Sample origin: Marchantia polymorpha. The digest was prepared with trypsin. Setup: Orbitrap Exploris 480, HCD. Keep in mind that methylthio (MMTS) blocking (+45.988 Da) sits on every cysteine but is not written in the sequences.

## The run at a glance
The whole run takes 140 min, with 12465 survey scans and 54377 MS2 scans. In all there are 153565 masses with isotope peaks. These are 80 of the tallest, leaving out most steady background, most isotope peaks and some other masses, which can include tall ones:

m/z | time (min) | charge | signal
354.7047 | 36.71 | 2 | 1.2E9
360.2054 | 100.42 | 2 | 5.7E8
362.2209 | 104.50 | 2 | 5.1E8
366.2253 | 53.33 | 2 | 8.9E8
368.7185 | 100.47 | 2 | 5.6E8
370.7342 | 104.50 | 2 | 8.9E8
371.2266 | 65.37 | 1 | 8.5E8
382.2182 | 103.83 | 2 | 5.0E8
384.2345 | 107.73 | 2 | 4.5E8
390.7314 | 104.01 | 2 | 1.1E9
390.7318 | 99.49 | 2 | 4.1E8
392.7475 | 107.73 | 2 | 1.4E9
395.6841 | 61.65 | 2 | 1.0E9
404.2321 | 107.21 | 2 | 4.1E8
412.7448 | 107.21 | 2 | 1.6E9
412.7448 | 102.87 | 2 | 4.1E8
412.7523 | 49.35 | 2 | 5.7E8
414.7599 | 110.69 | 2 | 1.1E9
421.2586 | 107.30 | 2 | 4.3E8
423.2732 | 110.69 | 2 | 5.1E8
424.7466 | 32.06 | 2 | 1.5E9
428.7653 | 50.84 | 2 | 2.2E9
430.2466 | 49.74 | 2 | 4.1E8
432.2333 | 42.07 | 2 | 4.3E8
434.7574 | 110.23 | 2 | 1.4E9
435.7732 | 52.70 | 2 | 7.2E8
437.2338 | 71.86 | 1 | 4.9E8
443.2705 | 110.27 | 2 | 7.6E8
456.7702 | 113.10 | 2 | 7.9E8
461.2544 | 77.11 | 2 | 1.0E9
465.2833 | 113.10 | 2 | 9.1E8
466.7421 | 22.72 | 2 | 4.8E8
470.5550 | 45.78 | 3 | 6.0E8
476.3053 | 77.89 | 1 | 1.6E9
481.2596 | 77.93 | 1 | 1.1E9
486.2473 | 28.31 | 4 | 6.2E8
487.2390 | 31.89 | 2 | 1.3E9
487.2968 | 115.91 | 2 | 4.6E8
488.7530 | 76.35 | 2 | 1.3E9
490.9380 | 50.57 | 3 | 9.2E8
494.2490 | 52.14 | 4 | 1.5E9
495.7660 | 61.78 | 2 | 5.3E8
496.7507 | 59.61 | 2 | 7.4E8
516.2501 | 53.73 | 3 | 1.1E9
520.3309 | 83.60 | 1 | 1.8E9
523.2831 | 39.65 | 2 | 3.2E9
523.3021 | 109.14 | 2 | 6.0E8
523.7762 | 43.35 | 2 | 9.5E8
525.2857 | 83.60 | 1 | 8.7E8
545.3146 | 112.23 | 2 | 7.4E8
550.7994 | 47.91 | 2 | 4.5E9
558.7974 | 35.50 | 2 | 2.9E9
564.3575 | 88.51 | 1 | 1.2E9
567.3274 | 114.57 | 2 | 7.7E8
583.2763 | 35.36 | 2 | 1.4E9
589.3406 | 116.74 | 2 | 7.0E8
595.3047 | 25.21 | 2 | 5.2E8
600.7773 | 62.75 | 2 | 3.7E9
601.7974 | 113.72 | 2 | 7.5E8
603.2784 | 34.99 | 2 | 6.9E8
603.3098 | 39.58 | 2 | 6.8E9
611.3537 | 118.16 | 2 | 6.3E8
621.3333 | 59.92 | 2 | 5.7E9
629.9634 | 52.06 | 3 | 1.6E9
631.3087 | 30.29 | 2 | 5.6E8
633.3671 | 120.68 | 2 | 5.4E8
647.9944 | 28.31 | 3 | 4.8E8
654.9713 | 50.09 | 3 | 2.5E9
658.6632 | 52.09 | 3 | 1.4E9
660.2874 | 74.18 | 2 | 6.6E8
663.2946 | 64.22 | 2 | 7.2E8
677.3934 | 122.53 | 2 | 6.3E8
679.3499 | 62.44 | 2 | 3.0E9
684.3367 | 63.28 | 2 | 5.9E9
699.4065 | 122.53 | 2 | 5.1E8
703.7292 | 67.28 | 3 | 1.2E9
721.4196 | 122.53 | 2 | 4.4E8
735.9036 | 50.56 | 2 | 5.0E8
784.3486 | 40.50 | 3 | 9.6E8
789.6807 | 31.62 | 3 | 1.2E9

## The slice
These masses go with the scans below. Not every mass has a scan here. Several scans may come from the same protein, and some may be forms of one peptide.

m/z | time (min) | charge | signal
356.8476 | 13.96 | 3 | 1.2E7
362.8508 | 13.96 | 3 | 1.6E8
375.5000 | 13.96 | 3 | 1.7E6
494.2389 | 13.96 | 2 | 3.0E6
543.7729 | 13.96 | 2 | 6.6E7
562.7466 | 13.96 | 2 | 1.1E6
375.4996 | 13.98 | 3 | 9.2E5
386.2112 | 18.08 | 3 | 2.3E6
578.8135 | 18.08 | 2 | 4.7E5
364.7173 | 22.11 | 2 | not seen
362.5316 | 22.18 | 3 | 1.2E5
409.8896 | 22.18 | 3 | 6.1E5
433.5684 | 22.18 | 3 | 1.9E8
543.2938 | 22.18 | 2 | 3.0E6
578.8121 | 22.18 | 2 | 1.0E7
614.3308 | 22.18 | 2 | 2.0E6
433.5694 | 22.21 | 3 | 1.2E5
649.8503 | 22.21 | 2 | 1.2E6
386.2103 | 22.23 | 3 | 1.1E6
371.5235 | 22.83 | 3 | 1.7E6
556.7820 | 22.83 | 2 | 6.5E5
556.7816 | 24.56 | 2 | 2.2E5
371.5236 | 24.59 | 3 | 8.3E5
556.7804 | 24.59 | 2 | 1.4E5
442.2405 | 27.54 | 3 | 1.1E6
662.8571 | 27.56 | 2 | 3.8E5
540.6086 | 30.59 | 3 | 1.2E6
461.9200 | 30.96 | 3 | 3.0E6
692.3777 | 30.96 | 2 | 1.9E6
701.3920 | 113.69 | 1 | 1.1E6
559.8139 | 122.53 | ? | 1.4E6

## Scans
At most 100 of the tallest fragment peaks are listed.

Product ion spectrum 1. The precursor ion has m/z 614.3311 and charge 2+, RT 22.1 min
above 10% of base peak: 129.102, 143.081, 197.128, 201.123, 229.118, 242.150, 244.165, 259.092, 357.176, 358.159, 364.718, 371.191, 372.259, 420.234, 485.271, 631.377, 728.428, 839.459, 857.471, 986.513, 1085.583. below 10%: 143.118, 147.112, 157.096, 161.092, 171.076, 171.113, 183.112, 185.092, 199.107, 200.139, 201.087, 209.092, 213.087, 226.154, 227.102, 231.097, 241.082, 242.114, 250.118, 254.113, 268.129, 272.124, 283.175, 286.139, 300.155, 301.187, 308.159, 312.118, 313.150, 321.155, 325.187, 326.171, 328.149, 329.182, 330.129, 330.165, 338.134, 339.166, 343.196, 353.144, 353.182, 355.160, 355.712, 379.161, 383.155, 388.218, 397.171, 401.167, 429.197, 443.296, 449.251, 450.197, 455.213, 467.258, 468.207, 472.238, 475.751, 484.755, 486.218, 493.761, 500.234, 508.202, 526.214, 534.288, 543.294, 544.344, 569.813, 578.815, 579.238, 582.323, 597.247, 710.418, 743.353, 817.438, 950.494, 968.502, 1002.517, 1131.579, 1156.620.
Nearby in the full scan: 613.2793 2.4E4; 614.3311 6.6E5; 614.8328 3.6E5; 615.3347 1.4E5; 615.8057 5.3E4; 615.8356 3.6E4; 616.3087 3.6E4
Shortlist:
  AAVEEPSTAKPK (confidence 99%)
Fragment assignments: 147.112 (y1), 244.165 (y2), 372.259 (y3), 443.296 (y4), 544.344 (y5), 631.377 (y6), 728.428 (y7), 364.718 (y7++), 857.471 (y8), 986.513 (y9), 493.761 (y9++), 1085.583 (y10), 543.294 (y10++), 1156.620 (y11), 578.815 (y11++), 143.081 (b2), 242.150 (b3), 371.191 (b4), 500.234 (b5), 129.102 (y1-H2O), 226.154 (y2-H2O), 710.418 (y7-H2O), 355.712 (y7-H2O++), 839.459 (y8-H2O), 420.234 (y8-H2O++), 968.502 (y9-H2O), 484.755 (y9-H2O++), 534.288 (y10-H2O++), 569.813 (y11-H2O++), 353.182 (b4-H2O), 343.196 (a4), 472.238 (a5), 143.118 (internal AV-CO), 157.096 (internal PS-CO), 171.113 (internal AV), 185.092 (internal PS), 199.107 (internal EP-CO), 200.139 (internal AK), 201.123 (internal VE-CO), 209.092 (internal EP-H2O), 227.102 (internal EP), 229.118 (internal VE), 231.097 (internal EE-CO), 241.082 (internal EE-H2O), 259.092 (internal EE), 268.129 (internal PST-H2O), 283.175 (internal TAK-H2O), 286.139 (internal PST), 300.155 (internal AVE), 301.187 (internal TAK), 357.176 (internal PSTA), 358.159 (internal VEE), 388.218 (internal STAK), 429.197 (internal AVEE), 455.213 (internal VEEP), 485.271 (internal PSTAK), 582.323 (internal PSTAKP)

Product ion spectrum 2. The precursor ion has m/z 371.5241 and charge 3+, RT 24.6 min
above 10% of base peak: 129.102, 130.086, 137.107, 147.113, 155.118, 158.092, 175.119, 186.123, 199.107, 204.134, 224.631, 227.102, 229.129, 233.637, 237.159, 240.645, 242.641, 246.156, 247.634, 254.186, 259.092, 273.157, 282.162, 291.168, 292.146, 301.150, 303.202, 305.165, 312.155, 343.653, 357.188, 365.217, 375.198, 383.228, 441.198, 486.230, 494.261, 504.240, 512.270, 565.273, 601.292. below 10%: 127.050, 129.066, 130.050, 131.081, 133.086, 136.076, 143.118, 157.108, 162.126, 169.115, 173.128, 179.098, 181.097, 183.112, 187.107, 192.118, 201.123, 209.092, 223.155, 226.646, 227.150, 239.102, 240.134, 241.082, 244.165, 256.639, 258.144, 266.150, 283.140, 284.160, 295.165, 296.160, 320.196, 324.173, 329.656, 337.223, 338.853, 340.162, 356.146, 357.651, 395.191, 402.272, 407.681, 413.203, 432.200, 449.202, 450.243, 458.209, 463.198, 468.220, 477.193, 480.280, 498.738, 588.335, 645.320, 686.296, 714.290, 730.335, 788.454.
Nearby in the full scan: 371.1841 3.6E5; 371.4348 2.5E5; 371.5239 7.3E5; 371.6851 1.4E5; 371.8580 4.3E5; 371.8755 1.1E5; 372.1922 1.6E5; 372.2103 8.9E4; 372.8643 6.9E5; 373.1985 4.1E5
Shortlist:
  [Delta:H(2)C(2)]-VKEEPEEAR (confidence 85%)
Fragment assignments: 175.119 (y1), 246.156 (y2), 375.198 (y3), 504.240 (y4), 601.292 (y5), 301.150 (y5++), 730.335 (y6), 254.186 (b2), 383.228 (b3), 192.118 (b3++), 512.270 (b4), 256.639 (b4++), 305.165 (b5++), 157.108 (y1-H2O), 158.092 (y1-NH3), 229.129 (y2-NH3), 357.188 (y3-H2O), 179.098 (y3-H2O++), 486.230 (y4-H2O), 292.146 (y5-H2O++), 237.159 (b2-NH3), 365.217 (b3-H2O), 183.112 (b3-H2O++), 494.261 (b4-H2O), 247.634 (b4-H2O++), 296.160 (b5-H2O++), 199.107 (internal EP-CO), 209.092 (internal EP-H2O), 227.102 (internal EP), 240.134 (internal KE-H2O), 241.082 (internal EE-H2O), 258.144 (internal KE), 259.092 (internal EE), 356.146 (internal EEP)

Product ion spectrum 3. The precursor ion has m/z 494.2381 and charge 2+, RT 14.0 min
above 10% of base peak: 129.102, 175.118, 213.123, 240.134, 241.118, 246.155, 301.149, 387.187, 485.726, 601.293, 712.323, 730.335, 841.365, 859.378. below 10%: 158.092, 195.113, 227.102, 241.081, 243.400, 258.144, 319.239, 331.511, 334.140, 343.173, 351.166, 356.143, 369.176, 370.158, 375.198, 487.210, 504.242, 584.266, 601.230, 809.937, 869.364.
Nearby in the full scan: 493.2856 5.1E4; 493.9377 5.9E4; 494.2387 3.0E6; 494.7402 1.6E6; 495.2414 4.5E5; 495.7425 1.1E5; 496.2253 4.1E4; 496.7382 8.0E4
Compared with scan 2, this peptide measures about 125.09 Da lighter. The peaks in common include that scan's y1, y2, y3, y4, y5, y5++ and y6. Moved by the same mass: that scan's b3 to 258.144 (b2 here), b4 to 387.187 (b3 here).
Shortlist:
  KEEPEEAR (confidence 99%)
Fragment assignments: 175.118 (y1), 246.155 (y2), 375.198 (y3), 504.242 (y4), 601.293 (y5), 301.149 (y5++), 730.335 (y6), 859.378 (y7), 258.144 (b2), 387.187 (b3), 158.092 (y1-NH3), 487.210 (y4-NH3), 584.266 (y5-NH3), 712.323 (y6-H2O), 841.365 (y7-H2O), 240.134 (b2-H2O), 241.118 (b2-NH3), 369.176 (b3-H2O), 370.158 (b3-NH3), 485.726 (prec-NH3++), 227.102 (internal EP), 356.143 (internal EEP)

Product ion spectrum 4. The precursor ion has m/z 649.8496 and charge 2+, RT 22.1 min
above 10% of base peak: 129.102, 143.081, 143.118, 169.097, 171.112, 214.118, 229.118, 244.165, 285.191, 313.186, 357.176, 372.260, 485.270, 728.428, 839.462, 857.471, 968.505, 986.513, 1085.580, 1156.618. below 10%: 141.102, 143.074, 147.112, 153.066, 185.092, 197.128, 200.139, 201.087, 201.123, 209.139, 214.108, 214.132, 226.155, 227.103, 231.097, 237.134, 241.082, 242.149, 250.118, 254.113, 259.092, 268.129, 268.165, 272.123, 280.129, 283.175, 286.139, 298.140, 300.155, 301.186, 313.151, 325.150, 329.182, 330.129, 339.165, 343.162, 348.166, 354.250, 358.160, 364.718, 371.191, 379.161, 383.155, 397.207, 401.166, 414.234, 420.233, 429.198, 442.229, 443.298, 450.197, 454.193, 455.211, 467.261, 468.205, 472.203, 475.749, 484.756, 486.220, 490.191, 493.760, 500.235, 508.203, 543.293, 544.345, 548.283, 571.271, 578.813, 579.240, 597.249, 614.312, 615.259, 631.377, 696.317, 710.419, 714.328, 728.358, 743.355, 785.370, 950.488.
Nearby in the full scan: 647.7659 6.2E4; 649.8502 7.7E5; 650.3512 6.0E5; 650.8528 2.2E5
Against scan 1, this peptide measures about 71.04 Da heavier. The two peak together, so the shorter may have broken off the longer in the ion source. Shared peaks include scan 1's y7++, y8, y9, y9++, y10, y10++, y11 and y11++. Moved by the same mass: that scan's b3 to 313.186 (b4 here), b4 to 442.229 (b5 here), b5 to 571.271 (b6 here).
Shortlist:
  AAAVEEPSTAKPK (confidence 99%)
Fragment assignments: 147.112 (y1), 244.165 (y2), 372.260 (y3), 443.298 (y4), 544.345 (y5), 631.377 (y6), 728.428 (y7), 364.718 (y7++), 857.471 (y8), 986.513 (y9), 493.760 (y9++), 1085.580 (y10), 543.293 (y10++), 1156.618 (y11), 578.813 (y11++), 143.081 (b2), 214.118 (b3), 313.186 (b4), 442.229 (b5), 571.271 (b6), 129.102 (y1-H2O), 226.155 (y2-H2O), 354.250 (y3-H2O), 710.419 (y7-H2O), 839.462 (y8-H2O), 420.233 (y8-H2O++), 968.505 (y9-H2O), 484.756 (y9-H2O++), 285.191 (a4), 414.234 (a5), 143.118 (internal AV-CO), 171.112 (internal AV), 185.092 (internal PS), 200.139 (internal AK), 201.123 (internal VE-CO), 227.103 (internal EP), 229.118 (internal VE), 231.097 (internal EE-CO), 241.082 (internal EE-H2O), 242.149 (internal AAV), 259.092 (internal EE), 268.129 (internal PST-H2O), 283.175 (internal TAK-H2O), 286.139 (internal PST), 300.155 (internal AVE), 301.186 (internal TAK), 357.176 (internal PSTA), 358.160 (internal VEE), 371.191 (internal AAVE), 429.198 (internal AVEE), 455.211 (internal VEEP), 485.270 (internal PSTAK)

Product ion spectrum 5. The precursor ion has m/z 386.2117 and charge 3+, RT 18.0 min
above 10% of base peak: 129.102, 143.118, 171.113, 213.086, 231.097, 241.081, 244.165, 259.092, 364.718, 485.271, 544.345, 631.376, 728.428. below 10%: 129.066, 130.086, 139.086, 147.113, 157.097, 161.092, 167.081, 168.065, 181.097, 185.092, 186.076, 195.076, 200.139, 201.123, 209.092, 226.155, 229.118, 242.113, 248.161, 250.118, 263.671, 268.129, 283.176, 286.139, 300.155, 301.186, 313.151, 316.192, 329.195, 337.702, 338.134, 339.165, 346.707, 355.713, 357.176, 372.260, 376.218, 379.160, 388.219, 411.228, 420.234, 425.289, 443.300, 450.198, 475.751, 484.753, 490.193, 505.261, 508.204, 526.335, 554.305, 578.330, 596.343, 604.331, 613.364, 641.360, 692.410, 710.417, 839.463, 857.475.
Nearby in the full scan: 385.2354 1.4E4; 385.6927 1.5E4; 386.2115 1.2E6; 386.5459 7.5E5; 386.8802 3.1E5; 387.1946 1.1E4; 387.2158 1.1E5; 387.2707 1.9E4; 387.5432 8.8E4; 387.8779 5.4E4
Relative to scan 1, the neutral mass is about 71.03 Da lighter. Recurring here: scan 1's y2, y3, y4, y5, y6, y7, y7++ and y8. Moved by the same mass: scan 1's b3 to 171.113 (b2 here), b4 to 300.155 (b3 here).
Shortlist:
  AVEEPSTAKPK (confidence 99%)
Fragment assignments: 147.113 (y1), 244.165 (y2), 372.260 (y3), 443.300 (y4), 544.345 (y5), 631.376 (y6), 316.192 (y6++), 728.428 (y7), 364.718 (y7++), 857.475 (y8), 171.113 (b2), 300.155 (b3), 129.102 (y1-H2O), 130.086 (y1-NH3), 226.155 (y2-H2O), 425.289 (y4-H2O), 526.335 (y5-H2O), 263.671 (y5-H2O++), 613.364 (y6-H2O), 710.417 (y7-H2O), 355.713 (y7-H2O++), 839.463 (y8-H2O), 420.234 (y8-H2O++), 484.753 (y9-H2O++), 143.118 (a2), 157.097 (internal PS-CO), 167.081 (internal PS-H2O), 185.092 (internal PS), 200.139 (internal AK), 201.123 (internal VE-CO), 229.118 (internal VE), 231.097 (internal EE-CO), 241.081 (internal EE-H2O), 259.092 (internal EE), 268.129 (internal PST-H2O), 283.176 (internal TAK-H2O), 286.139 (internal PST), 301.186 (internal TAK), 357.176 (internal PSTA), 388.219 (internal STAK), 485.271 (internal PSTAK)

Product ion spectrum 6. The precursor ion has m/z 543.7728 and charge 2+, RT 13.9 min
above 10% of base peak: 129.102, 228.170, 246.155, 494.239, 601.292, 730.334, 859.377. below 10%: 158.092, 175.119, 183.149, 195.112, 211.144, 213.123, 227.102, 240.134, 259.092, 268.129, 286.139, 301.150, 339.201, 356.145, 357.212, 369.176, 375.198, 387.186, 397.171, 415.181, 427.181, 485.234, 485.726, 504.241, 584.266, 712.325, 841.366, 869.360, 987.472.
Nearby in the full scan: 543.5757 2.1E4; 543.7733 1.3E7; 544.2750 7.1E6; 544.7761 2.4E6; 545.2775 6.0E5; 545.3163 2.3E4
Against scan 2, the neutral mass is about 26.02 Da lighter. Shared peaks include that scan's y1, y2, y3, y4, y5, y5++ and y6. Shifted by that mass: that scan's b2 to 228.170, b3 to 357.212.
Shortlist:
  VKEEPEEAR (confidence 99%)
Fragment assignments: 175.119 (y1), 246.155 (y2), 375.198 (y3), 504.241 (y4), 601.292 (y5), 301.150 (y5++), 730.334 (y6), 859.377 (y7), 987.472 (y8), 494.239 (y8++), 228.170 (b2), 357.212 (b3), 158.092 (y1-NH3), 584.266 (y5-NH3), 712.325 (y6-H2O), 841.366 (y7-H2O), 485.234 (y8-H2O++), 485.726 (y8-NH3++), 211.144 (b2-NH3), 339.201 (b3-H2O), 227.102 (internal EP), 259.092 (internal EE), 356.145 (internal EEP), 369.176 (internal KEE-H2O), 387.186 (internal KEE), 427.181 (internal PEEA)

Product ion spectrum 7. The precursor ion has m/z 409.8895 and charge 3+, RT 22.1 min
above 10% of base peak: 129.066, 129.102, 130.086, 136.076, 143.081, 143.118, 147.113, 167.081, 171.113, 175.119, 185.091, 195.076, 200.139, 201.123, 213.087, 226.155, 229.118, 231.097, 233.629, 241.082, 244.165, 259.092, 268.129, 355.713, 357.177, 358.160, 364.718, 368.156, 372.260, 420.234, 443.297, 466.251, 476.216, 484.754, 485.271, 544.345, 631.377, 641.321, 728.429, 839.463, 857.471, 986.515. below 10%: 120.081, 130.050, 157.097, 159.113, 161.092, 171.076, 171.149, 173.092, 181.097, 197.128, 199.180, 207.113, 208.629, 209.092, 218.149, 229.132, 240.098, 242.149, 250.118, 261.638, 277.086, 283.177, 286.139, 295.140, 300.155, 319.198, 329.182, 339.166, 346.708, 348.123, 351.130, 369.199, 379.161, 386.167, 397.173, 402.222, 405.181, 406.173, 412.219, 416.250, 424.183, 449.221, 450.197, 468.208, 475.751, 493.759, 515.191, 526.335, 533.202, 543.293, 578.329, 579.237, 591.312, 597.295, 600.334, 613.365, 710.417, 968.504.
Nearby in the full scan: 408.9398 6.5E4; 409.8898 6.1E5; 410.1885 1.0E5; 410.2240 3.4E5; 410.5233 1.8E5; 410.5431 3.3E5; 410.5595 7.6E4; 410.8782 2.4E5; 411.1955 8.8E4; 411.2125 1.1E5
The same neutral mass as scan 1, at another charge and at about the same time. Shared peaks include scan 1's y5, y6, y7, y7++, y8, y9, y9++ and y10++.
Shortlist:
  AAVEEPSTAKPK (confidence 99%)
Fragment assignments: 147.113 (y1), 244.165 (y2), 372.260 (y3), 443.297 (y4), 544.345 (y5), 631.377 (y6), 728.429 (y7), 364.718 (y7++), 857.471 (y8), 986.515 (y9), 493.759 (y9++), 543.293 (y10++), 143.081 (b2), 242.149 (b3), 129.102 (y1-H2O), 130.086 (y1-NH3), 226.155 (y2-H2O), 526.335 (y5-H2O), 613.365 (y6-H2O), 710.417 (y7-H2O), 355.713 (y7-H2O++), 839.463 (y8-H2O), 420.234 (y8-H2O++), 968.504 (y9-H2O), 484.754 (y9-H2O++), 268.129 (internal PST-H2O), 286.139 (internal PST), 300.155 (internal AVE), 357.177 (internal PSTA), 358.160 (internal VEE), 485.271 (internal PSTAK)

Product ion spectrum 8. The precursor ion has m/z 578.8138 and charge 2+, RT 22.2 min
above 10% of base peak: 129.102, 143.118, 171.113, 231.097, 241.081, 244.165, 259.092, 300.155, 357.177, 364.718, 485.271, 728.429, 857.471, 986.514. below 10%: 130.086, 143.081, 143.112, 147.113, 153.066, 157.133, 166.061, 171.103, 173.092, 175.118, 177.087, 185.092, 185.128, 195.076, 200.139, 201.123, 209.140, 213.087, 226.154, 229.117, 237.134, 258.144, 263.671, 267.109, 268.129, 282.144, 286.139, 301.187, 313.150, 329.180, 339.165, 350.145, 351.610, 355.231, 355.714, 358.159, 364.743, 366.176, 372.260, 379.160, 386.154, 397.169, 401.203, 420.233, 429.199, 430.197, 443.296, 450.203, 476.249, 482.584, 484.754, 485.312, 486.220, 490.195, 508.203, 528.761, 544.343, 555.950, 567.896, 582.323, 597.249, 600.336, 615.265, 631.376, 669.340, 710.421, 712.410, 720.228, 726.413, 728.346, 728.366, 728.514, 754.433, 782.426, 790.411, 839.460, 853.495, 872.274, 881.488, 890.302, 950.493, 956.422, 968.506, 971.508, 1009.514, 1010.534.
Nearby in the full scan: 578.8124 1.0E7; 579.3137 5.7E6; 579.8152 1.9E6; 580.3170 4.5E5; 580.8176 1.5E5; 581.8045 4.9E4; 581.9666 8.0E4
Same neutral mass as scan 5, at another charge, but 4 min later. Recurring here: that scan's y2, y3, y4, y5, y6, y7, y7++ and y8.
Shortlist:
  AVEEPSTAKPK (confidence 99%)
Fragment assignments: 147.113 (y1), 244.165 (y2), 372.260 (y3), 443.296 (y4), 544.343 (y5), 631.376 (y6), 728.429 (y7), 364.718 (y7++), 857.471 (y8), 986.514 (y9), 171.113 (b2), 300.155 (b3), 429.199 (b4), 129.102 (y1-H2O), 130.086 (y1-NH3), 226.154 (y2-H2O), 355.231 (y3-NH3), 263.671 (y5-H2O++), 710.421 (y7-H2O), 355.714 (y7-H2O++), 839.460 (y8-H2O), 420.233 (y8-H2O++), 968.506 (y9-H2O), 484.754 (y9-H2O++), 282.144 (b3-H2O), 143.118 (a2), 401.203 (a4), 173.092 (internal TA), 185.092 (internal PS), 200.139 (internal AK), 201.123 (internal VE-CO), 229.117 (internal VE), 231.097 (internal EE-CO), 241.081 (internal EE-H2O), 259.092 (internal EE), 268.129 (internal PST-H2O), 286.139 (internal PST), 301.187 (internal TAK), 357.177 (internal PSTA), 358.159 (internal VEE), 485.271 (internal PSTAK), 582.323 (internal PSTAKP)

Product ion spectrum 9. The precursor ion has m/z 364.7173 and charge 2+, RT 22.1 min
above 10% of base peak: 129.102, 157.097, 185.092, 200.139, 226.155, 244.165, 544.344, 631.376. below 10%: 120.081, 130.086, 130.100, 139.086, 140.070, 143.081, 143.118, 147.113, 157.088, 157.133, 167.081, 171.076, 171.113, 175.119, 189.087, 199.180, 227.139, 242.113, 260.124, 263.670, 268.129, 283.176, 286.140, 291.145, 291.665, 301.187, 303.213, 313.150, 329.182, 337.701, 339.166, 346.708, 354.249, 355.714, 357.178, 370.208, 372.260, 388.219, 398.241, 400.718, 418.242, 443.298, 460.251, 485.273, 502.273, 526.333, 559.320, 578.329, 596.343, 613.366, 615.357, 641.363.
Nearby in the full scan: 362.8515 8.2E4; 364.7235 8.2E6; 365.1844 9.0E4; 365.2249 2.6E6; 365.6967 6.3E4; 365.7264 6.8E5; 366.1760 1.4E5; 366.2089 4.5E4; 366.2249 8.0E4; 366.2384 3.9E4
Against scan 8, this peptide measures about 428.19 Da lighter. Recurring here: scan 8's y1, y2, y3, y4, y5 and y6.
Shortlist:
  PSTAKPK (confidence 99%)
Fragment assignments: 147.113 (y1), 244.165 (y2), 372.260 (y3), 443.298 (y4), 544.344 (y5), 631.376 (y6), 185.092 (b2), 286.140 (b3), 357.178 (b4), 485.273 (b5), 291.665 (b6++), 129.102 (y1-H2O), 130.086 (y1-NH3), 226.155 (y2-H2O), 227.139 (y2-NH3), 354.249 (y3-H2O), 526.333 (y5-H2O), 263.670 (y5-H2O++), 613.366 (y6-H2O), 167.081 (b2-H2O), 268.129 (b3-H2O), 339.166 (b4-H2O), 157.097 (a2), 329.182 (a4), 355.714 (prec-H2O++), 171.076 (internal ST-H2O), 189.087 (internal ST), 200.139 (internal AK), 242.113 (internal STA-H2O), 260.124 (internal STA), 283.176 (internal TAK-H2O), 301.187 (internal TAK), 388.219 (internal STAK), 398.241 (internal TAKP)

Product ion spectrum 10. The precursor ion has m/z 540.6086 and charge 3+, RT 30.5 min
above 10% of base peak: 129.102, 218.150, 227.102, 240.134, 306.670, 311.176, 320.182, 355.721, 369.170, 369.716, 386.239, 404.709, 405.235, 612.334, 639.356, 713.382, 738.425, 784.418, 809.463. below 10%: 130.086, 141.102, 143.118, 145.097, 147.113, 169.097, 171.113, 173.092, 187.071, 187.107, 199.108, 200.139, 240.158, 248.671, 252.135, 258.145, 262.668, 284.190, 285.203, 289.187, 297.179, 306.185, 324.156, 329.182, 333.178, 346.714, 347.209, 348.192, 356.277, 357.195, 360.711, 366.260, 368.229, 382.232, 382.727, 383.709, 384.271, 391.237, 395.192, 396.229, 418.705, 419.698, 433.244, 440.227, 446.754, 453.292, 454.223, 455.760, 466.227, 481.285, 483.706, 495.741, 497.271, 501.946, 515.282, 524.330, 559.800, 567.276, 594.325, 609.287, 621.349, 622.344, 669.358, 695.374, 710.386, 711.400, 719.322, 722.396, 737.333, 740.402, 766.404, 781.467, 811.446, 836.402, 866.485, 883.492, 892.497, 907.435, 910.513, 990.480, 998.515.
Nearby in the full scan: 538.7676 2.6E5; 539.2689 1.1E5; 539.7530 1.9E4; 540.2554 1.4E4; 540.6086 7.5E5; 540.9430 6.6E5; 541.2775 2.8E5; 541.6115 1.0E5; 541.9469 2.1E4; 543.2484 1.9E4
Shortlist:
  RKVS[Phospho]ADVATPEPAAK (confidence 98%)
Fragment assignments: 147.113 (y1), 218.150 (y2), 289.187 (y3), 145.097 (y3++), 386.239 (y4), 515.282 (y5), 258.145 (y5++), 612.334 (y6), 306.670 (y6++), 713.382 (y7), 357.195 (y7++), 784.418 (y8), 883.492 (y9), 998.515 (y10), 285.203 (b2), 384.271 (b3), 737.333 (b6), 369.170 (b6++), 836.402 (b7), 418.705 (b7++), 907.435 (b8), 454.223 (b8++), 129.102 (y1-H2O), 130.086 (y1-NH3), 200.139 (y2-H2O), 368.229 (y4-H2O), 497.271 (y5-H2O), 594.325 (y6-H2O), 695.374 (y7-H2O), 348.192 (y7-H2O++), 766.404 (y8-H2O), 383.709 (y8-H2O++), 433.244 (y9-H2O++), 366.260 (b3-H2O), 453.292 (b4-H3PO4), 524.330 (b5-H3PO4), 262.668 (b5-H3PO4++), 639.356 (b6-H3PO4), 719.322 (b6-H2O), 320.182 (b6-H3PO4++), 738.425 (b7-H3PO4), 369.716 (b7-H3PO4++), 809.463 (b8-H3PO4), 405.235 (b8-H3PO4++), 910.513 (b9-H3PO4), 990.480 (b9-H2O), 455.760 (b9-H3PO4++), 495.741 (b9-H2O++), 609.287 (b11-NH3++), 356.277 (a3), 141.102 (internal PA-CO), 143.118 (internal VA-CO), 169.097 (internal PA), 171.113 (internal VA), 173.092 (internal AT), 187.071 (internal AD), 199.108 (internal TP), 227.102 (internal PE), 240.134 (internal PAA), 324.156 (internal PEP), 395.192 (internal PEPA), 466.227 (internal PEPAA)

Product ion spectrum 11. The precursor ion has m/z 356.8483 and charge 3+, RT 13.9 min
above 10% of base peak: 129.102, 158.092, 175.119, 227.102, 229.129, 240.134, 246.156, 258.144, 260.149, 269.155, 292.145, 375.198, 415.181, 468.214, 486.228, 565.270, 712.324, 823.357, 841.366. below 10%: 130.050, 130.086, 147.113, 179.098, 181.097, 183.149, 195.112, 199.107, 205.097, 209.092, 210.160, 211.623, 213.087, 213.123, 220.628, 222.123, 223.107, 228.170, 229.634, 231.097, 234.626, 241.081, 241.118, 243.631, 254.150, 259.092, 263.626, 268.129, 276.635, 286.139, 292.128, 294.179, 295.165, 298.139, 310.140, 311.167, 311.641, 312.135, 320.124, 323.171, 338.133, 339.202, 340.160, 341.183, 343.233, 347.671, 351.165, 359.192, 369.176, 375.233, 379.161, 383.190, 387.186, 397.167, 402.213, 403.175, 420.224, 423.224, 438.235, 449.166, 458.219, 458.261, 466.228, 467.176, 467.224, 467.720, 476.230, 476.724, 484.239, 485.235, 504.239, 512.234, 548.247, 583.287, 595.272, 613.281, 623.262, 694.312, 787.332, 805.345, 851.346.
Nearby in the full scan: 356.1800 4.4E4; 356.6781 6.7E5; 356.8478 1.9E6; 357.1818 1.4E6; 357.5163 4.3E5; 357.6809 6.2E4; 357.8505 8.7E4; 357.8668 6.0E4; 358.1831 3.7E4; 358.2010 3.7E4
Relative to scan 6, this peptide measures about 18.01 Da lighter. Shared peaks include scan 6's b2, y1, y2 and y3. Moved by the same mass, divided by the ion's charge: scan 6's y4 to 486.228, y5 to 583.287, y5++ to 292.145, y6 to 712.324, y7 to 841.366.
Shortlist:
  VKEEPE[Dehydrated]EAR (confidence 80%)
  VKEEPEE[Dehydrated]AR (confidence 5%)
Fragment assignments (first sequence): 175.119 (y1), 246.156 (y2), 375.198 (y3), 486.228 (y4), 583.287 (y5), 292.145 (y5++), 712.324 (y6), 841.366 (y7), 485.235 (y8++), 228.170 (b2), 243.631 (b4++), 347.671 (b6++), 158.092 (y1-NH3), 229.129 (y2-NH3), 179.098 (y3-H2O++), 565.270 (y5-H2O), 694.312 (y6-H2O), 823.357 (y7-H2O), 476.230 (y8-H2O++), 476.724 (y8-NH3++), 210.160 (b2-H2O), 339.202 (b3-H2O), 234.626 (b4-H2O++), 181.097 (internal PE[Dehydrated]-CO), 199.107 (internal EP-CO), 209.092 (internal PE[Dehydrated]), 213.087 (internal E[Dehydrated]E-CO), 227.102 (internal EP), 231.097 (internal EE-CO), 240.134 (internal KE-H2O), 241.081 (internal E[Dehydrated]E), 258.144 (internal KE), 259.092 (internal EE), 320.124 (internal EPE[Dehydrated]-H2O), 338.133 (internal EPE[Dehydrated]), 369.176 (internal KEE-H2O), 387.186 (internal KEE), 467.176 (internal EEPE[Dehydrated]), 484.239 (internal KEEP)

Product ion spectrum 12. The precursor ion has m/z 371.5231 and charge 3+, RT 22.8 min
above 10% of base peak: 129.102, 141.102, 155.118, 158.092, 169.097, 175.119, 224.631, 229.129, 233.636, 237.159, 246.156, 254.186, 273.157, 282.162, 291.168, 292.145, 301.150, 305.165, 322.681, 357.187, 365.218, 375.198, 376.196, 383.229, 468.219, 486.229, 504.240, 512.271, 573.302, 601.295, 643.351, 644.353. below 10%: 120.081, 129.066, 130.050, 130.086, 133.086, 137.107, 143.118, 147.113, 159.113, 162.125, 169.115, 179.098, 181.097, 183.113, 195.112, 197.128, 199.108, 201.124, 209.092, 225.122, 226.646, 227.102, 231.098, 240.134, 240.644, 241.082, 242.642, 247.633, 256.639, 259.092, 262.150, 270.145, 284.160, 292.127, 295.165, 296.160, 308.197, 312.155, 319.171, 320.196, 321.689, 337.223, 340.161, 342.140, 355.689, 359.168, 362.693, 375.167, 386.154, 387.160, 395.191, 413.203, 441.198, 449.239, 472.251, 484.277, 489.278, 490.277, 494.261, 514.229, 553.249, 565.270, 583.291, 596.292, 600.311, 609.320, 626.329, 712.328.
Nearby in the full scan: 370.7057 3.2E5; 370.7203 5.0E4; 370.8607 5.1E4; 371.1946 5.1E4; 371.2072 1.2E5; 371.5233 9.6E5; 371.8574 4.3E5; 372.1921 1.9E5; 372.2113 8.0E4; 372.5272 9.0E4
Same precursor as scan 2, but 2 min earlier. The peaks in common include scan 2's b4++, b5++, y1, y2, y3, y4, y5 and y5++.
Shortlist:
  [Delta:H(2)C(2)]-VKEEPEEAR (confidence 85%)
Fragment assignments: 175.119 (y1), 246.156 (y2), 375.198 (y3), 504.240 (y4), 601.295 (y5), 301.150 (y5++), 254.186 (b2), 383.229 (b3), 512.271 (b4), 256.639 (b4++), 609.320 (b5), 305.165 (b5++), 158.092 (y1-NH3), 229.129 (y2-NH3), 357.187 (y3-H2O), 179.098 (y3-H2O++), 486.229 (y4-H2O), 292.145 (y5-H2O++), 712.328 (y6-H2O), 237.159 (b2-NH3), 365.218 (b3-H2O), 183.113 (b3-H2O++), 494.261 (b4-H2O), 247.633 (b4-H2O++), 296.160 (b5-H2O++), 484.277 (a4), 199.108 (internal EP-CO), 209.092 (internal EP-H2O), 227.102 (internal EP), 231.098 (internal EE-CO), 241.082 (internal EE-H2O), 259.092 (internal EE)

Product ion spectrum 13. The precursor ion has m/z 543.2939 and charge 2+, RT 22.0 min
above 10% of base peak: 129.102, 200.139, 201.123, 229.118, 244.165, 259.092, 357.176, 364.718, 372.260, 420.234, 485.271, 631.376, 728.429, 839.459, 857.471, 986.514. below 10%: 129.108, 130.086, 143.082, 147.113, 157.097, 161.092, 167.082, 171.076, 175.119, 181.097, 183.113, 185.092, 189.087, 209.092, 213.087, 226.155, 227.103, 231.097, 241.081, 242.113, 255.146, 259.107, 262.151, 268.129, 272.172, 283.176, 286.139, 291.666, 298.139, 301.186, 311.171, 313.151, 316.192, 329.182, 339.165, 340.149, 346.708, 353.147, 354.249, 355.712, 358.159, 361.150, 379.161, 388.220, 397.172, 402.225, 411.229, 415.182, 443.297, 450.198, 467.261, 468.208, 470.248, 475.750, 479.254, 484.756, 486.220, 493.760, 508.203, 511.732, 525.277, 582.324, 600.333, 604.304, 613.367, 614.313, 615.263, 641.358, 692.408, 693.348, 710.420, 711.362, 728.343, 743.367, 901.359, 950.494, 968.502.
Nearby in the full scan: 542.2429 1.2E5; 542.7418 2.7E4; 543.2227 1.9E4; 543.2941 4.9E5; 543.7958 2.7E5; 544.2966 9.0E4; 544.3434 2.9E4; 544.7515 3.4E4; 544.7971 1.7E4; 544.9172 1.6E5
Relative to scan 8, the neutral mass is about 71.04 Da lighter. The two peak together, so the shorter may have broken off the longer in the ion source. Recurring here: that scan's y2, y3, y4, y6, y7, y7++, y8 and y9. Moved by the same mass: that scan's b3 to 229.118 (b2 here), b4 to 358.159 (b3 here).
Shortlist:
  VEEPSTAKPK (confidence 99%)
Fragment assignments: 147.113 (y1), 244.165 (y2), 372.260 (y3), 443.297 (y4), 631.376 (y6), 316.192 (y6++), 728.429 (y7), 364.718 (y7++), 857.471 (y8), 986.514 (y9), 493.760 (y9++), 229.118 (b2), 358.159 (b3), 129.102 (y1-H2O), 130.086 (y1-NH3), 226.155 (y2-H2O), 354.249 (y3-H2O), 613.367 (y6-H2O), 710.420 (y7-H2O), 355.712 (y7-H2O++), 839.459 (y8-H2O), 420.234 (y8-H2O++), 968.502 (y9-H2O), 484.756 (y9-H2O++), 340.149 (b3-H2O), 201.123 (a2), 157.097 (internal PS-CO), 161.092 (internal ST-CO), 167.082 (internal PS-H2O), 171.076 (internal ST-H2O), 185.092 (internal PS), 189.087 (internal ST), 200.139 (internal AK), 209.092 (internal EP-H2O), 227.103 (internal EP), 231.097 (internal EE-CO), 241.081 (internal EE-H2O), 259.092 (internal EE), 268.129 (internal PST-H2O), 283.176 (internal TAK-H2O), 286.139 (internal PST), 301.186 (internal TAK), 357.176 (internal PSTA), 388.220 (internal STAK), 415.182 (internal EPST), 485.271 (internal PSTAK), 582.324 (internal PSTAKP)

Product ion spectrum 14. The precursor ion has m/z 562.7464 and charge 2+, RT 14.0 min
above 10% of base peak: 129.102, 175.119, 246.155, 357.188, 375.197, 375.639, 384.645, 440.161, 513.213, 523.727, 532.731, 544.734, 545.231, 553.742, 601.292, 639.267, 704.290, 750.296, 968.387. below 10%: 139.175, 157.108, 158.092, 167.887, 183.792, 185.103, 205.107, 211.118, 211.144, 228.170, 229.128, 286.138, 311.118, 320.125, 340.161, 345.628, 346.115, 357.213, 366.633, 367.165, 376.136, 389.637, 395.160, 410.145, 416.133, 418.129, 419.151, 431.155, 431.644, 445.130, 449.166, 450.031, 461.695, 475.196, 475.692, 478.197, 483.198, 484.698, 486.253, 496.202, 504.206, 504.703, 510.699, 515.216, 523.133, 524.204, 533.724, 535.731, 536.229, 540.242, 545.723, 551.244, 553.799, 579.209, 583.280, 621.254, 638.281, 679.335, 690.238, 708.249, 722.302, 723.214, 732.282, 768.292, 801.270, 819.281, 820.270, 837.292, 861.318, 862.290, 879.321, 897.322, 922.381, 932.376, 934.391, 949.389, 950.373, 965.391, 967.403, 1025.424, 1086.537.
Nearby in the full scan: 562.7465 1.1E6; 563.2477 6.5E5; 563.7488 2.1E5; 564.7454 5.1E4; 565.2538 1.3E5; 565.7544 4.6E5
Compared with scan 6, the neutral mass is about 37.95 Da heavier. Shared peaks include scan 6's b2, b3, y1, y2, y3 and y5. Shifted by that mass, divided by the ion's charge: that scan's y7 to 897.322, y8 to 1025.424, y8++ to 513.213.
Shortlist:
  VKEEPEEAR with a calcium ion in place of two protons (+37.947 Da) (unlocalised) (confidence 90%)
Fragment assignments: 175.119 (y1), 246.155 (y2), 375.197 (y3), 601.292 (y5), 384.645 (y6++), 897.322 (y7), 449.166 (y7++), 1025.424 (y8), 513.213 (y8++), 228.170 (b2), 357.213 (b3), 524.204 (b4), 621.254 (b5), 750.296 (b6), 950.373 (b8), 475.692 (b8++), 157.108 (y1-H2O), 158.092 (y1-NH3), 229.128 (y2-NH3), 357.188 (y3-H2O), 583.280 (y5-H2O), 375.639 (y6-H2O++), 376.136 (y6-NH3++), 879.321 (y7-H2O), 440.161 (y7-H2O++), 504.206 (y8-H2O++), 504.703 (y8-NH3++), 211.144 (b2-NH3), 732.282 (b6-H2O), 722.302 (a6), 922.381 (a8), 553.742 (prec-H2O++), 523.133 (internal EE[Cation:Ca]PE)

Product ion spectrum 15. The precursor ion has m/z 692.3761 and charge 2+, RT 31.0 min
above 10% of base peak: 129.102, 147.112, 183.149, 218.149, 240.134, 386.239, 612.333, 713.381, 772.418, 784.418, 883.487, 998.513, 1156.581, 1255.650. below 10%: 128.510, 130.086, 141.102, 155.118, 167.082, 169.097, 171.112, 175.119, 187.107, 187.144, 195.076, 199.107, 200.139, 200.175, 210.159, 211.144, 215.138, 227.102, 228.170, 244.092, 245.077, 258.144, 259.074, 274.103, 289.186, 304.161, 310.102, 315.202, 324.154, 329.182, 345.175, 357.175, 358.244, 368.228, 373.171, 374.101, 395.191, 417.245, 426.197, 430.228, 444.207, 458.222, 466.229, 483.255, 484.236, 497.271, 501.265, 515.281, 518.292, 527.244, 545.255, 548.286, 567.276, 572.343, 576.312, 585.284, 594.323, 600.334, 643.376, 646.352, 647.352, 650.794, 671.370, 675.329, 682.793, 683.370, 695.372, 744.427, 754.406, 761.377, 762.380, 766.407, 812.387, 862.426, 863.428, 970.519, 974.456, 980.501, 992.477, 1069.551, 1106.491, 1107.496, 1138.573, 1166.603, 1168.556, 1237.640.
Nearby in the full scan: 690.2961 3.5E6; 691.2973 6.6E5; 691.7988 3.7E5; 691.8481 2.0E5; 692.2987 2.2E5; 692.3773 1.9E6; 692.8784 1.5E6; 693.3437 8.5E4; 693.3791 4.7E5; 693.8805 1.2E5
Relative to scan 10, this peptide measures about 236.07 Da lighter. Recurring here: that scan's y1, y2, y3, y5, y6, y7, y8 and y9. Moved by the same mass: that scan's b6 to 501.265 (b5 here), b7 to 600.334 (b6 here), b8 to 671.370 (b7 here).
Shortlist:
  KVSADVATPEPAAK (confidence 99%)
Fragment assignments: 147.112 (y1), 218.149 (y2), 289.186 (y3), 515.281 (y5), 612.333 (y6), 713.381 (y7), 784.418 (y8), 883.487 (y9), 1069.551 (y11), 1156.581 (y12), 1255.650 (y13), 228.170 (b2), 315.202 (b3), 386.239 (b4), 501.265 (b5), 600.334 (b6), 671.370 (b7), 772.418 (b8), 998.513 (b10), 548.286 (b11++), 1166.603 (b12), 1237.640 (b13), 129.102 (y1-H2O), 130.086 (y1-NH3), 200.139 (y2-H2O), 497.271 (y5-H2O), 594.323 (y6-H2O), 695.372 (y7-H2O), 766.407 (y8-H2O), 1138.573 (y12-H2O), 210.159 (b2-H2O), 211.144 (b2-NH3), 368.228 (b4-H2O), 483.255 (b5-H2O), 484.236 (b5-NH3), 754.406 (b8-H2O), 980.501 (b10-H2O), 200.175 (a2), 358.244 (a4), 572.343 (a6), 643.376 (a7), 744.427 (a8), 970.519 (a10), 683.370 (prec-H2O++), 141.102 (internal PA-CO), 169.097 (internal PA), 171.112 (internal VA), 187.107 (internal VS), 199.107 (internal TP), 227.102 (internal PE), 240.134 (internal PAA), 258.144 (internal VSA), 274.103 (internal SAD), 324.154 (internal PEP), 357.175 (internal ADVA), 373.171 (internal VSAD), 395.191 (internal PEPA), 466.229 (internal PEPAA)

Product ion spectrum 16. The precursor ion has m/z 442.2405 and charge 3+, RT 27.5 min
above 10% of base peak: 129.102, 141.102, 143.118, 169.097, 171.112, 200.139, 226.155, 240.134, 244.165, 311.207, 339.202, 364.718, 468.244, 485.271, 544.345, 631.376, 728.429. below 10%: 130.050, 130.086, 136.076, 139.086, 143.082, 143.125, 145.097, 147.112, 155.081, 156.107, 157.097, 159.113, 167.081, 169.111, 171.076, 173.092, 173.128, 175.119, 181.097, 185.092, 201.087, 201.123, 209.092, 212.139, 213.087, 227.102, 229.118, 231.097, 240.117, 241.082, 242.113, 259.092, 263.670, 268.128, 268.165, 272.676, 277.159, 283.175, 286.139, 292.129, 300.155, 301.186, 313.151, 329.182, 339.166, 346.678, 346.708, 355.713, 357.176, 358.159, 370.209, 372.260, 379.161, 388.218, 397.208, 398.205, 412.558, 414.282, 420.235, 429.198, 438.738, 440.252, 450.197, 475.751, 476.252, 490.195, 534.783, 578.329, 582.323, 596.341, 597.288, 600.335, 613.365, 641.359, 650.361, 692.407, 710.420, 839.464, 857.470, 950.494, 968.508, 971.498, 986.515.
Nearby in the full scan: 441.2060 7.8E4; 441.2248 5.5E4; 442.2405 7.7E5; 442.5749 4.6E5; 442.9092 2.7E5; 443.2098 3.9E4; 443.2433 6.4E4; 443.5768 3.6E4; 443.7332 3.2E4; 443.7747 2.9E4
Compared with scan 4, this peptide measures about 26.02 Da heavier. Shared peaks include scan 4's y2, y3, y5, y6, y7, y7++, y8 and y9. Shifted by that mass: scan 4's b2 to 169.097, b3 to 240.134, b4 to 339.202, b5 to 468.244, b6 to 597.288.
Shortlist:
  [Delta:H(2)C(2)]-AAAVEEPSTAKPK (confidence 90%)
Fragment assignments: 147.112 (y1), 244.165 (y2), 372.260 (y3), 544.345 (y5), 272.676 (y5++), 631.376 (y6), 728.429 (y7), 364.718 (y7++), 857.470 (y8), 986.515 (y9), 169.097 (b2), 240.134 (b3), 339.202 (b4), 468.244 (b5), 597.288 (b6), 129.102 (y1-H2O), 130.086 (y1-NH3), 226.155 (y2-H2O), 263.670 (y5-H2O++), 613.365 (y6-H2O), 710.420 (y7-H2O), 355.713 (y7-H2O++), 839.464 (y8-H2O), 420.235 (y8-H2O++), 968.508 (y9-H2O), 534.783 (y10-NH3++), 141.102 (a2), 212.139 (a3), 311.207 (a4), 440.252 (a5), 143.082 (internal AA), 143.118 (internal AV-CO), 145.097 (internal TA-CO), 155.081 (internal TA-H2O), 157.097 (internal PS-CO), 167.081 (internal PS-H2O), 171.112 (internal AV), 173.092 (internal TA), 185.092 (internal PS), 200.139 (internal AK), 201.123 (internal VE-CO), 209.092 (internal EP-H2O), 227.102 (internal EP), 229.118 (internal VE), 231.097 (internal EE-CO), 241.082 (internal EE-H2O), 259.092 (internal EE), 268.128 (internal PST-H2O), 283.175 (internal TAK-H2O), 286.139 (internal PST), 300.155 (internal AVE), 301.186 (internal TAK), 357.176 (internal PSTA), 358.159 (internal VEE), 388.218 (internal STAK), 429.198 (internal AVEE), 485.271 (internal PSTAK), 582.323 (internal PSTAKP)

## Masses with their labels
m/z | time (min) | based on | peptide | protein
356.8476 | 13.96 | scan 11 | VKEEPE[Dehydrated]EAR (site uncertain) | Uncharacterized protein (A0A176W938)
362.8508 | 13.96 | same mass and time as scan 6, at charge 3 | VKEEPEEAR | Uncharacterized protein (A0A176W938)
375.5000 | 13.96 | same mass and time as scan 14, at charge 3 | VKEEPEEAR with a calcium ion in place of two protons (+37.947 Da) (unlocalised) | Uncharacterized protein (A0A176W938)
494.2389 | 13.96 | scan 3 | KEEPEEAR | Uncharacterized protein (A0A176W938)
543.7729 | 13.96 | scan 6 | VKEEPEEAR | Uncharacterized protein (A0A176W938)
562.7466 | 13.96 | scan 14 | VKEEPEEAR + a calcium ion in place of two protons (+37.947 Da) (site open) | Uncharacterized protein (A0A176W938)
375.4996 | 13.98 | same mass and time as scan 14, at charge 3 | VKEEPEEAR + a calcium ion in place of two protons (+37.947 Da) (site open) | Uncharacterized protein (A0A176W938)
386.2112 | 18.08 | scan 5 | AVEEPSTAKPK | Uncharacterized protein (A0A176W938)
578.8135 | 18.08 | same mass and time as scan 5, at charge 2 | AVEEPSTAKPK | Uncharacterized protein (A0A176W938)
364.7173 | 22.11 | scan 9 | PSTAKPK | Uncharacterized protein (A0A176W938)
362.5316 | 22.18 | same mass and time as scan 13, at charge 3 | VEEPSTAKPK | Uncharacterized protein (A0A176W938)
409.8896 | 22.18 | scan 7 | AAVEEPSTAKPK | Uncharacterized protein (A0A176W938)
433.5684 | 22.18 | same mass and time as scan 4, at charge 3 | AAAVEEPSTAKPK | Uncharacterized protein (A0A176W938)
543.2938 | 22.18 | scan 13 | VEEPSTAKPK | Uncharacterized protein (A0A176W938)
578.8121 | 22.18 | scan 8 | AVEEPSTAKPK | Uncharacterized protein (A0A176W938)
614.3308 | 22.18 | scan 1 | AAVEEPSTAKPK | Uncharacterized protein (A0A176W938)
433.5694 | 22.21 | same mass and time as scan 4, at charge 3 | AAAVEEPSTAKPK | Uncharacterized protein (A0A176W938)
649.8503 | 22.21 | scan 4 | AAAVEEPSTAKPK | Uncharacterized protein (A0A176W938)
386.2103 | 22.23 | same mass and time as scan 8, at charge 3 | AVEEPSTAKPK | Uncharacterized protein (A0A176W938)
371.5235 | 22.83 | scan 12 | [Delta:H(2)C(2)]-VKEEPEEAR | Uncharacterized protein (A0A176W938)
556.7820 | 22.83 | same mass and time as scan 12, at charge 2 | [Delta:H(2)C(2)]-VKEEPEEAR | Uncharacterized protein (A0A176W938)
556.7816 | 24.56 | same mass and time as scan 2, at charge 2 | [Delta:H(2)C(2)]-VKEEPEEAR | Uncharacterized protein (A0A176W938)
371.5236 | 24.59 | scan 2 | [Delta:H(2)C(2)]-VKEEPEEAR | Uncharacterized protein (A0A176W938)
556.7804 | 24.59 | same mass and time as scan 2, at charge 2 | [Delta:H(2)C(2)]-VKEEPEEAR | Uncharacterized protein (A0A176W938)
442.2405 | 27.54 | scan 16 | [Delta:H(2)C(2)]-AAAVEEPSTAKPK | Uncharacterized protein (A0A176W938)
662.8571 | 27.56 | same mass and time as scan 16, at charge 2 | [Delta:H(2)C(2)]-AAAVEEPSTAKPK | Uncharacterized protein (A0A176W938)
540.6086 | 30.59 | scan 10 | RKVS[Phospho]ADVATPEPAAK | Uncharacterized protein (A0A176W938)
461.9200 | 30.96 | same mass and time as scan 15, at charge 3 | KVSADVATPEPAAK | Uncharacterized protein (A0A176W938)
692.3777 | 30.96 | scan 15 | KVSADVATPEPAAK | Uncharacterized protein (A0A176W938)
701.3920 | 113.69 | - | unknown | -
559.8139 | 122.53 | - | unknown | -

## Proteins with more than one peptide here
- Scans 1, 2, 3, 4, 5, 6, 7, 8, 9, 10, 11, 12, 13, 14, 15 and 16: 9 peptides of Uncharacterized protein (AXG93_4486s1110, A0A176W938). These scans cover residues 403-415, 420-428 and 433-447 of its 557 residues.